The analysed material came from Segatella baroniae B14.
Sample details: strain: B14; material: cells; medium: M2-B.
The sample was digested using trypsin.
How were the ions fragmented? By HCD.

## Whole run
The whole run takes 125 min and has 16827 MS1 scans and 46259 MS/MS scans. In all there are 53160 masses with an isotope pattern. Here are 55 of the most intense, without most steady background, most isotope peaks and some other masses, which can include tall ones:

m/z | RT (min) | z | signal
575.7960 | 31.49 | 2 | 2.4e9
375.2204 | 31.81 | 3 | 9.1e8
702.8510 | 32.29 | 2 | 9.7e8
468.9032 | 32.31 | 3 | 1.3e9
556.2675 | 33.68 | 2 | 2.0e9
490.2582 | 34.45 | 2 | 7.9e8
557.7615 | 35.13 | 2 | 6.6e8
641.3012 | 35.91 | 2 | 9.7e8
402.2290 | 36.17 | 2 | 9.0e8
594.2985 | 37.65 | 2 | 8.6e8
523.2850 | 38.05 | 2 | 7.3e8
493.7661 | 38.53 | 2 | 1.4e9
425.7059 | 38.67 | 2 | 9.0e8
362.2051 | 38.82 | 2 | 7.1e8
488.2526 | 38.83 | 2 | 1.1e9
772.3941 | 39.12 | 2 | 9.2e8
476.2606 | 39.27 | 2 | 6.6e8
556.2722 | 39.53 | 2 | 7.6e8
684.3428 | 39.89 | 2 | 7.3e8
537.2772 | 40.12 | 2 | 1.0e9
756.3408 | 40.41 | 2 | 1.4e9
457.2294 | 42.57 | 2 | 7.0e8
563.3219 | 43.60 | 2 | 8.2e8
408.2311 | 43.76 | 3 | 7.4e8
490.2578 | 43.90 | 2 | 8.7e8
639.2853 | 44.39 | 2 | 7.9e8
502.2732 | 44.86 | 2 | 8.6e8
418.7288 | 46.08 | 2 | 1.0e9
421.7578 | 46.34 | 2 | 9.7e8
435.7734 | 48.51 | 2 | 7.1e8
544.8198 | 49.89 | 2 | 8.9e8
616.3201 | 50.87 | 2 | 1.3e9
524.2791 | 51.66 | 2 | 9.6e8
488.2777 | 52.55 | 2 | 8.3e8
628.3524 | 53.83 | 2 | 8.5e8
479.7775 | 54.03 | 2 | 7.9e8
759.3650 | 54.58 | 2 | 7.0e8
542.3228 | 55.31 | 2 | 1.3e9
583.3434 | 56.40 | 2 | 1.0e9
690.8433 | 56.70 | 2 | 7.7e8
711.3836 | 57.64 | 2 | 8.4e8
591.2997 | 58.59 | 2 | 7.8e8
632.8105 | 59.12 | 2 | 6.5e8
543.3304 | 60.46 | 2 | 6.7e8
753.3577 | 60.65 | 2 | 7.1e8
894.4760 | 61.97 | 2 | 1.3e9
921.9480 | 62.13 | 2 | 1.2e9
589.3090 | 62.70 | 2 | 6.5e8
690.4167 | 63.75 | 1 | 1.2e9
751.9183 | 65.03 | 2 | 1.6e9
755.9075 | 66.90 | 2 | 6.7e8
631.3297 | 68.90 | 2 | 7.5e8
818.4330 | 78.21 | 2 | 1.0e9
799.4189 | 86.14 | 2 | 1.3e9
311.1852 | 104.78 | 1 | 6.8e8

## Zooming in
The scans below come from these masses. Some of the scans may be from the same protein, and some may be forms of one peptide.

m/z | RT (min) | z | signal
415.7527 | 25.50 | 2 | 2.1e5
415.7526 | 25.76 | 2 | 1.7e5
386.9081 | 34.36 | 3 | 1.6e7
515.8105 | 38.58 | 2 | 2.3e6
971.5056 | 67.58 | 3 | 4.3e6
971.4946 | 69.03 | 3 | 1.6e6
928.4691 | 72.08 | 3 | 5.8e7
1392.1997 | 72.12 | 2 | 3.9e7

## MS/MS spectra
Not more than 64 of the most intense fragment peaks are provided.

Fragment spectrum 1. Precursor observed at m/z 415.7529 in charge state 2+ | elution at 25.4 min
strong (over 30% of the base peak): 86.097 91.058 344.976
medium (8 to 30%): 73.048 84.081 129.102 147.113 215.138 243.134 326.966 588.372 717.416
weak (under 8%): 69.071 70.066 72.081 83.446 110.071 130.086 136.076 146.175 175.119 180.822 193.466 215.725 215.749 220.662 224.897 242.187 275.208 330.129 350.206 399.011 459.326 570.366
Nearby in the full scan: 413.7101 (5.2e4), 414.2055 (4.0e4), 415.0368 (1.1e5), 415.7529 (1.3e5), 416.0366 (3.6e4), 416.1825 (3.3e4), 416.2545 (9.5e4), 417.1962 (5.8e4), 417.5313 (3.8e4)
First choice: IEEALKK
Confidence: 99%
Could also be: none found
Source protein: Putative lipoprotein (PBR_1964, D8DWD4, Segatella baroniae)
Annotated peaks: 84.08 immonium K-NH3, 86.10 immonium L/I, 129.10 y1-H2O, 130.09 y1-NH3, 147.11 y1, 215.14 a2, 243.13 b2, 275.21 y2, 330.13 int(EEA), 350.21 y6-H2O^2, 459.33 y4, 570.37 y5-H2O, 588.37 y5, 717.42 y6

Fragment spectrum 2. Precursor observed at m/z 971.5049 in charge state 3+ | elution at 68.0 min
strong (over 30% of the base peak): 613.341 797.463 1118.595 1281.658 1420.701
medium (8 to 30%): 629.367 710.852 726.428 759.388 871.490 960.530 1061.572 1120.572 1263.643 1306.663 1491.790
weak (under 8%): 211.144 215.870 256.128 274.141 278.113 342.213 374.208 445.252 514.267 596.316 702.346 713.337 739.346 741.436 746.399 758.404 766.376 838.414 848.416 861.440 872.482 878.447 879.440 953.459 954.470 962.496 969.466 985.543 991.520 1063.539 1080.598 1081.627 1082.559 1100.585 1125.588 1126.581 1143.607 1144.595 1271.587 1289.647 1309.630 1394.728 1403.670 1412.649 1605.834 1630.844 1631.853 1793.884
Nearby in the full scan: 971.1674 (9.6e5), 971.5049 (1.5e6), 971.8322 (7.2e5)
First choice: KNVTSVEINGTYNPIYGTYAIPAGNVR with an M+1 precursor
Confidence: 99%
Could also be: none found
Source protein: Putative lipoprotein (PBR_1964, D8DWD4, Segatella baroniae)
Annotated peaks: 211.14 int(PI), 278.11 int(YN), 342.21 b3, 374.21 int(PIY), 445.25 y4, 596.32 y6-NH3, 613.34 y6, 629.37 b6, 702.35 b13-NH3^2, 710.85 b13^2, 726.43 y7, 746.40 y14^2, 758.40 b7, 759.39 b14^2, 797.46 y8, 871.49 b8, 960.53 y9, 985.54 b9, 1061.57 y10, 1100.59 y11-H2O, 1118.60 y11, 1125.59 b11-H2O, 1126.58 b11-NH3, 1143.61 b11, 1263.64 y12-H2O, 1281.66 y12, 1289.65 b12-NH3, 1306.66 b12, 1394.73 y13, 1403.67 b13-NH3, 1420.70 b13, 1491.79 y14, 1605.83 y15, 1630.84 b15, 1631.85 b15 isotope, 1793.88 b16

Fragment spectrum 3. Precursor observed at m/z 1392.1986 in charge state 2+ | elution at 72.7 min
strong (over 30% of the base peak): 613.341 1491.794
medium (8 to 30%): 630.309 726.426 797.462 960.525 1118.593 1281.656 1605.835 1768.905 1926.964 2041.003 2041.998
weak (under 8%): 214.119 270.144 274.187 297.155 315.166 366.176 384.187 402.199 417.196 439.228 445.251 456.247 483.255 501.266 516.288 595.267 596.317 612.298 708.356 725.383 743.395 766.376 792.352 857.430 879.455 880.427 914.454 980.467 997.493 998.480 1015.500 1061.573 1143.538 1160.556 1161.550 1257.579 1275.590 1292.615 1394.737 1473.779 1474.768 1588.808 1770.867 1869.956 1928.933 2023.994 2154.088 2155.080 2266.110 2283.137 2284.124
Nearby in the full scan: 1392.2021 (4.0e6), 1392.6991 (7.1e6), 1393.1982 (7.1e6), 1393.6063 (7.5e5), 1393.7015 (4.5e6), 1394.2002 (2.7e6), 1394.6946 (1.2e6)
First choice: NVTSVEINGTYNPIYGTYAIPAGNVR
Confidence: 99%
Could also be: none found
Source protein: Putative lipoprotein (PBR_1964, D8DWD4, Segatella baroniae)
Annotated peaks: 214.12 b2, 274.19 y2, 297.16 b3-H2O, 315.17 b3, 384.19 b4-H2O, 402.20 b4, 417.20 int(TSVE), 439.23 int(PAGNV), 445.25 y4, 456.25 int(VEIN), 483.26 b5-H2O, 501.27 b5, 516.29 y5, 596.32 y6-NH3, 612.30 b6-H2O, 613.34 y6, 630.31 b6, 725.38 b7-H2O, 726.43 y7, 743.40 b7, 797.46 y8, 857.43 b8, 914.45 b9, 960.53 y9, 997.49 b10-H2O, 998.48 b10-NH3, 1015.50 b10, 1061.57 y10, 1118.59 y11, 1160.56 b11-H2O, 1161.55 b11-NH3, 1275.59 b12-NH3, 1281.66 y12, 1292.62 b12, 1394.74 y13, 1473.78 y14-H2O, 1474.77 y14-NH3, 1491.79 y14, 1588.81 y15-NH3, 1605.84 y15, 1768.91 y16, 1869.96 y17, 1926.96 y18, 2023.99 y19-NH3, 2041.00 y19, 2042.00 y19 isotope, 2154.09 y20, 2155.08 y20 isotope, 2266.11 y21-NH3, 2283.14 y21, 2284.12 y21 isotope

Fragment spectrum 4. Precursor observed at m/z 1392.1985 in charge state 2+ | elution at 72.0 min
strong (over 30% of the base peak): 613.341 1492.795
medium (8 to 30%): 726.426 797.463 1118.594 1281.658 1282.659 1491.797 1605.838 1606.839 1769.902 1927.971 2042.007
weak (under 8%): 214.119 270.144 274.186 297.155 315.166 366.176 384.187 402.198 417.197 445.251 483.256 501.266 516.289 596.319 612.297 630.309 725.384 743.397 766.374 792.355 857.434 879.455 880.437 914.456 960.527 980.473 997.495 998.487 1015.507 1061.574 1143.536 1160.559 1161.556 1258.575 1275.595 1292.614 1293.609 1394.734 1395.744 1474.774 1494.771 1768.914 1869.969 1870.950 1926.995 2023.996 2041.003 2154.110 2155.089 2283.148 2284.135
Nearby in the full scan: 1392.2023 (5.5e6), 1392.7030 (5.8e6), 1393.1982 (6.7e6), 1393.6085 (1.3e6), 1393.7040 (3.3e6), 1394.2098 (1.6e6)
The same precursor as scan 3. Shared peaks include scan 3's y12, y13, y14, y15, y16, y19, y20 and y21.
First choice: NVTSVEINGTYNPIYGTYAIPAGNVR
Confidence: 99%
Could also be: none found
Source protein: Putative lipoprotein (PBR_1964, D8DWD4, Segatella baroniae)
Annotated peaks: 214.12 b2, 274.19 y2, 297.16 b3-H2O, 315.17 b3, 384.19 b4-H2O, 402.20 b4, 417.20 int(TSVE), 445.25 y4, 483.26 b5-H2O, 501.27 b5, 516.29 y5, 596.32 y6-NH3, 612.30 b6-H2O, 613.34 y6, 630.31 b6, 725.38 b7-H2O, 726.43 y7, 743.40 b7, 797.46 y8, 857.43 b8, 914.46 b9, 960.53 y9, 997.50 b10-H2O, 998.49 b10-NH3, 1015.51 b10, 1061.57 y10, 1118.59 y11, 1160.56 b11-H2O, 1161.56 b11-H2O isotope, 1275.60 b12-NH3, 1281.66 y12, 1282.66 y12 isotope, 1292.61 b12, 1293.61 b12 isotope, 1394.73 y13, 1395.74 y13 isotope, 1474.77 y14-NH3, 1491.80 y14, 1492.80 y14 isotope, 1605.84 y15, 1606.84 y15 isotope, 1768.91 y16, 2024.00 y19-NH3, 2041.00 y19, 2154.11 y20, 2283.15 y21

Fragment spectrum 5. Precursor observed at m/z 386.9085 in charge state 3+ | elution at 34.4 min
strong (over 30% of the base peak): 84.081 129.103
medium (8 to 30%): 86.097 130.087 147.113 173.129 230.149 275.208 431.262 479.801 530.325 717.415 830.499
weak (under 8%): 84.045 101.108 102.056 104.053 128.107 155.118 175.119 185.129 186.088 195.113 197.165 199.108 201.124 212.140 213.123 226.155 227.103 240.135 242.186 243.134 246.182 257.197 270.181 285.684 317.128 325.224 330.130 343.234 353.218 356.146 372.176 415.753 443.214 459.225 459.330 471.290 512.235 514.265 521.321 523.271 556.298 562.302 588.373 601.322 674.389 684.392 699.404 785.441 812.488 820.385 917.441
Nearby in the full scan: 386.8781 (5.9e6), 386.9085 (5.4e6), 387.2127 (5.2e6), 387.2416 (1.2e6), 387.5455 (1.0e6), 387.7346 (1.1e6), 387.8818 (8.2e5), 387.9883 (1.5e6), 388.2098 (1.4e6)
Relative to scan 1, this peptide measures about 328.21 Da heavier. The peaks in common include that scan's y1, y2, y4, y5 and y6.
First choice: VTKIEEALKK
Confidence: 99%
Could also be: none found
Source protein: Putative lipoprotein (PBR_1964, D8DWD4, Segatella baroniae)
Annotated peaks: 84.05 immonium E-H2O, 84.08 immonium K-NH3, 86.10 immonium L/I, 101.11 immonium K, 102.06 immonium E, 129.10 y1-H2O, 130.09 y1-NH3, 147.11 y1, 173.13 a2, 201.12 b2, 257.20 y2-H2O, 275.21 y2, 285.68 y5-H2O^2, 325.22 int(TKI-H2O), 330.13 int(EEA), 343.23 int(TKI), 372.18 int(IEE), 415.75 y7^2, 443.21 int(IEEA), 459.33 y4, 471.29 y8-NH3^2, 479.80 y8^2, 521.32 y9-H2O^2, 530.33 y9^2, 588.37 y5, 699.40 y6-H2O, 717.42 y6, 812.49 y7-H2O, 830.50 y7
Probable second peptide in the scan: IKPEEMGQVK (3+, m/z 386.88): 242.19 b2, 246.18 y2, 431.26 y4, 562.30 y5, 820.39 y7, 917.44 y8

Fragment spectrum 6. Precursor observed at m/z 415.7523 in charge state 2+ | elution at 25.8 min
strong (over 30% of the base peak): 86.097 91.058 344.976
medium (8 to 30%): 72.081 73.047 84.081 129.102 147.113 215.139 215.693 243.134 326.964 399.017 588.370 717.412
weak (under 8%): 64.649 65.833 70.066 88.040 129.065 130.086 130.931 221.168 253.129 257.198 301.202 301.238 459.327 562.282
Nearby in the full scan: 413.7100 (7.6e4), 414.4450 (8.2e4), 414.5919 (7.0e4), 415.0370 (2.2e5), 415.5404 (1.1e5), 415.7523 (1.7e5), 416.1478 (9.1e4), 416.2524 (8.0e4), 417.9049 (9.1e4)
The same precursor as scan 1 and at about the same time. Recurring here: scan 1's b2, y1, y4, y5 and y6.
First choice: IEEALKK
Confidence: 95%
Could also be: none found
Source protein: Putative lipoprotein (PBR_1964, D8DWD4, Segatella baroniae)
Annotated peaks: 84.08 immonium K-NH3, 86.10 immonium L/I, 129.10 y1-H2O, 130.09 y1-NH3, 147.11 y1, 215.14 a2, 243.13 b2, 257.20 y2-H2O, 459.33 y4, 588.37 y5, 717.41 y6

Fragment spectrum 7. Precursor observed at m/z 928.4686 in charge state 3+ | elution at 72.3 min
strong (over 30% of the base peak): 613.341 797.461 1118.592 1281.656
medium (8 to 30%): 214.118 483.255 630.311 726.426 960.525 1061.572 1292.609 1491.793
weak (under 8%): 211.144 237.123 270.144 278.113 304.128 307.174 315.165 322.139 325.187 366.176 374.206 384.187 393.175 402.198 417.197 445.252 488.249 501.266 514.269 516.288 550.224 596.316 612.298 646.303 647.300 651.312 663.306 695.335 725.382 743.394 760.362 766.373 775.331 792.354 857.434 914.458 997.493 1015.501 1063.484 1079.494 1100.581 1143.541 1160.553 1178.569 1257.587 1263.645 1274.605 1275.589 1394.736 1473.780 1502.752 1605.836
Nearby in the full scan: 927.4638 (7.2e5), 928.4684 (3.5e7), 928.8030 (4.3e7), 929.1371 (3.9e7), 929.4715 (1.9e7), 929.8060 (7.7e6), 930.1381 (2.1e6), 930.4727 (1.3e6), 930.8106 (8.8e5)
Same neutral mass as scan 3, at another charge and at about the same time. Shared peaks include that scan's y8, y9, y10, y11, y12, y13, y14 and y15.
First choice: NVTSVEINGTYNPIYGTYAIPAGNVR
Confidence: 99%
Could also be: none found
Source protein: Putative lipoprotein (PBR_1964, D8DWD4, Segatella baroniae)
Annotated peaks: 211.14 int(PI), 214.12 b2, 278.11 int(YN), 304.13 int(GTY-H2O), 307.17 y6^2, 315.17 b3, 322.14 int(GTY), 325.19 int(NPI), 374.21 int(PIY), 384.19 b4-H2O, 393.18 int(GTYA), 402.20 b4, 417.20 int(TSVE), 445.25 y4, 483.26 b5-H2O, 488.25 int(YNPI), 501.27 b5, 516.29 y5, 596.32 y6-NH3, 612.30 b6-H2O, 613.34 y6, 630.31 b6, 695.34 int(PIYGTY), 725.38 b7-H2O, 726.43 y7, 743.39 b7, 797.46 y8, 857.43 b8, 914.46 b9, 960.53 y9, 997.49 b10-H2O, 1015.50 b10, 1061.57 y10, 1100.58 y11-H2O, 1118.59 y11, 1160.55 b11-H2O, 1178.57 b11, 1263.65 y12-H2O, 1274.61 b12-H2O, 1275.59 b12-NH3, 1281.66 y12, 1292.61 b12, 1394.74 y13, 1473.78 y14-H2O, 1491.79 y14, 1502.75 b14, 1605.84 y15

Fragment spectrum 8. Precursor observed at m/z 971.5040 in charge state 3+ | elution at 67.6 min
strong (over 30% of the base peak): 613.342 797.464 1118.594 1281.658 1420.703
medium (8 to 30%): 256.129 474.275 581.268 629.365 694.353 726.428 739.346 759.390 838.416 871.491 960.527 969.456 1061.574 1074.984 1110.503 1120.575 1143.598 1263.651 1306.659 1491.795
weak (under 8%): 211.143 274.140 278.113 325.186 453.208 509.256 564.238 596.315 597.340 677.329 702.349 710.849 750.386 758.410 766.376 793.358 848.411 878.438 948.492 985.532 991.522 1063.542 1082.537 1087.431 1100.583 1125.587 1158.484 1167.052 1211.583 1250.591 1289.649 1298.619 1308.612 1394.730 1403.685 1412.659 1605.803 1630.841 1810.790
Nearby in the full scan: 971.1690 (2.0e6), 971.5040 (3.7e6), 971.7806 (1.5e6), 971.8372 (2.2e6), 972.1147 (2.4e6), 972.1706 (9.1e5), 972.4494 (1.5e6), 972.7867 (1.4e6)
First choice: KNVTSVEINGTYNPIYGTYAIPAGNVR with an M+1 precursor
Confidence: 99%
Could also be: none found
Source protein: Putative lipoprotein (PBR_1964, D8DWD4, Segatella baroniae)
Annotated peaks: 211.14 int(PI), 278.11 int(YN), 325.19 b3-NH3, 596.32 y6-NH3, 613.34 y6, 629.37 b6, 702.35 b13-NH3^2, 710.85 b13^2, 726.43 y7, 750.39 b14-H2O^2, 758.41 b7, 759.39 b14^2, 797.46 y8, 871.49 b8, 960.53 y9, 985.53 b9, 1061.57 y10, 1100.58 y11-H2O, 1118.59 y11, 1125.59 b11-H2O, 1143.60 b11, 1263.65 y12-H2O, 1281.66 y12, 1289.65 b12-NH3, 1306.66 b12, 1394.73 y13, 1403.69 b13-NH3, 1420.70 b13, 1491.80 y14, 1630.84 b15

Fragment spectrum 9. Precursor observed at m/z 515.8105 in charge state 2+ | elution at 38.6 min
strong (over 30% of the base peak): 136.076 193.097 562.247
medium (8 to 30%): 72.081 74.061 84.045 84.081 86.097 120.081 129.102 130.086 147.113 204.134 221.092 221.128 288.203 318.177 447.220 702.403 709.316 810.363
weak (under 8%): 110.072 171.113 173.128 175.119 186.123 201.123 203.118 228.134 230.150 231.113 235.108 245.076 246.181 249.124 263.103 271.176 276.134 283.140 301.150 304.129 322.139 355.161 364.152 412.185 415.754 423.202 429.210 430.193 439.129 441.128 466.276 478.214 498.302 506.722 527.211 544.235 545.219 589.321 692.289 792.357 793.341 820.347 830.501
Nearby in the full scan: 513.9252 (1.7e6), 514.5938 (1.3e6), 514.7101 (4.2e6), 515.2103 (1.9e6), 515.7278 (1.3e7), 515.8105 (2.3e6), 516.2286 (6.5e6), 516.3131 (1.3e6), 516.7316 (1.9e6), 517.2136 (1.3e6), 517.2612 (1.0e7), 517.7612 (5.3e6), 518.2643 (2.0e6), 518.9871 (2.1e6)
Against scan 5, the neutral mass is about 128.10 Da lighter. Shared peaks include scan 5's b2 and y1. Moved by the same mass, divided by the ion's charge: that scan's y6 to 589.32 (y5 here), y7 to 702.40 (y6 here), y8^2 to 415.75 (y7^2 here), y9^2 to 466.28 (y8^2 here).
First choice: VTKIEEALK
Confidence: 90%
Could also be: none found
Source protein: Putative lipoprotein (PBR_1964, D8DWD4, Segatella baroniae)
Annotated peaks: 72.08 immonium V, 74.06 immonium T, 84.05 immonium E-H2O, 84.08 immonium K-NH3, 86.10 immonium L/I, 129.10 y1-H2O, 130.09 y1-NH3, 147.11 y1, 173.13 a2, 201.12 b2, 415.75 y7^2, 466.28 y8^2, 589.32 y5, 702.40 y6, 830.50 y7
Probable second peptide in the scan: GYTFDENGK (2+, m/z 515.73): 204.13 y2, 221.09 b2, 318.18 y3, 322.14 b3, 447.22 y4, 562.25 y5, 709.32 y6, 810.36 y7

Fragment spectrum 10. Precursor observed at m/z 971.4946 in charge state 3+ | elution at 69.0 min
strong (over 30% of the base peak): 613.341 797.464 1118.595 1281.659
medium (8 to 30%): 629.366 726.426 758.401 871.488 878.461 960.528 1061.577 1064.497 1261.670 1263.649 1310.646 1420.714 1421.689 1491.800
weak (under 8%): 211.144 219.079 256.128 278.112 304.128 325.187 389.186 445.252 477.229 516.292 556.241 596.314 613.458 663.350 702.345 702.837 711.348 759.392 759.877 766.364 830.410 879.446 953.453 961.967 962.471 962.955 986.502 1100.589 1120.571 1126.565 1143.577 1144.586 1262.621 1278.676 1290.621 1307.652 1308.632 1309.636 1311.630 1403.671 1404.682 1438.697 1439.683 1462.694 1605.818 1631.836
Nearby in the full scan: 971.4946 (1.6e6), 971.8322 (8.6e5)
Relative to scan 7, this peptide measures about 129.08 Da heavier. Shared peaks include that scan's y6, y7, y8, y9, y10, y11, y12 and y14. Moved by the same mass: that scan's b10 to 1144.59 (b11 here), b11 to 1307.65 (b12 here), b12 to 1421.69 (b13 here), b14 to 1631.84 (b15 here).
First choice: KNVTSVEIN(+0.98)GTYNPIYGTYAIPAGNVR
Confidence: 98%
Could also be: none found
Source protein: Putative lipoprotein (PBR_1964, D8DWD4, Segatella baroniae)
Annotated peaks: 211.14 int(PI), 278.11 int(YN), 325.19 b3-NH3, 445.25 y4, 516.29 y5, 596.31 y6-NH3, 613.34 y6, 629.37 b6, 702.35 b13-H2O^2, 702.84 b13-NH3^2, 711.35 b13^2, 726.43 y7, 758.40 b7, 759.88 b14^2, 797.46 y8, 871.49 b8, 960.53 y9, 1061.58 y10, 1100.59 y11-H2O, 1118.60 y11, 1126.57 b11-H2O, 1144.59 b11, 1263.65 y12-H2O, 1281.66 y12, 1290.62 b12-NH3, 1307.65 b12, 1311.63 b25-NH3^2, 1403.67 b13-H2O, 1404.68 b13-H2O isotope, 1421.69 b13, 1491.80 y14, 1631.84 b15

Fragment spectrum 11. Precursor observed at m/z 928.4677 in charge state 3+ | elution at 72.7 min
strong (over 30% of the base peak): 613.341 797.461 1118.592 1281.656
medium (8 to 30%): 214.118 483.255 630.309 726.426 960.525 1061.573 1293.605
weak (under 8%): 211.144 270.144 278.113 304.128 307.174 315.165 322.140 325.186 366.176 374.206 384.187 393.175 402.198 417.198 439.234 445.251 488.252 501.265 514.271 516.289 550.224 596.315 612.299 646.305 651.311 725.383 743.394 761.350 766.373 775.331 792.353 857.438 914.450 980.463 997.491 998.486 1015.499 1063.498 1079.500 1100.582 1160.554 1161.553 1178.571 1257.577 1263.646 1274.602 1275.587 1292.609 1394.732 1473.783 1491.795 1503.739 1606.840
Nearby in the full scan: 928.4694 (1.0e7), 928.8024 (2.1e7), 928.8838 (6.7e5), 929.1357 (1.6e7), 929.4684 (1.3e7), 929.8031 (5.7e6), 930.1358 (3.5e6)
Same neutral mass as scan 4, in a different charge state. Recurring here: that scan's y7, y8, y9, y10, y11, y12, y13 and y14.
First choice: NVTSVEINGTYNPIYGTYAIPAGNVR
Confidence: 99%
Could also be: none found
Source protein: Putative lipoprotein (PBR_1964, D8DWD4, Segatella baroniae)
Annotated peaks: 211.14 int(PI), 214.12 b2, 278.11 int(YN), 304.13 int(GTY-H2O), 307.17 y6^2, 315.17 b3, 322.14 int(GTY), 325.19 int(NPI), 374.21 a4, 384.19 b4-H2O, 393.18 int(GTYA), 402.20 b4, 417.20 int(TSVE), 445.25 y4, 483.26 b5-H2O, 488.25 int(YNPI), 501.27 b5, 516.29 y5, 596.32 y6-NH3, 612.30 b6-H2O, 613.34 y6, 630.31 b6, 725.38 b7-H2O, 726.43 y7, 743.39 b7, 797.46 y8, 857.44 b8, 914.45 b9, 960.53 y9, 997.49 b10-H2O, 998.49 b10-NH3, 1015.50 b10, 1061.57 y10, 1100.58 y11-H2O, 1118.59 y11, 1160.55 b11-H2O, 1161.55 b11-H2O isotope, 1178.57 b11, 1263.65 y12-H2O, 1274.60 b12-H2O, 1275.59 b12-NH3, 1281.66 y12, 1292.61 b12, 1293.61 b12 isotope, 1394.73 y13, 1473.78 y14-H2O, 1491.80 y14

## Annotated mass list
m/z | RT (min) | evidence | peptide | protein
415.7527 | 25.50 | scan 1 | IEEALKK | Putative lipoprotein (D8DWD4)
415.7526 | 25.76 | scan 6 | IEEALKK | Putative lipoprotein (D8DWD4)
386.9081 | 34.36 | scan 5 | VTKIEEALKK | Putative lipoprotein (D8DWD4)
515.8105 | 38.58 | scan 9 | VTKIEEALK | Putative lipoprotein (D8DWD4)
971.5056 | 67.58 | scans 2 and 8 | KNVTSVEINGTYNPIYGTYAIPAGNVR with an M+1 precursor | Putative lipoprotein (D8DWD4)
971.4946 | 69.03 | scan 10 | KNVTSVEIN(+0.98)GTYNPIYGTYAIPAGNVR | Putative lipoprotein (D8DWD4)
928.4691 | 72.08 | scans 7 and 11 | NVTSVEINGTYNPIYGTYAIPAGNVR | Putative lipoprotein (D8DWD4)
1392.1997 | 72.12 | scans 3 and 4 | NVTSVEINGTYNPIYGTYAIPAGNVR | Putative lipoprotein (D8DWD4)

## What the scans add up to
- Scans 1, 2, 3, 4, 5, 6, 7, 8, 9, 10 and 11: 5 peptides of Putative lipoprotein (PBR_1964, D8DWD4, Segatella baroniae). These scans cover residues 159-194 of its 637 residues.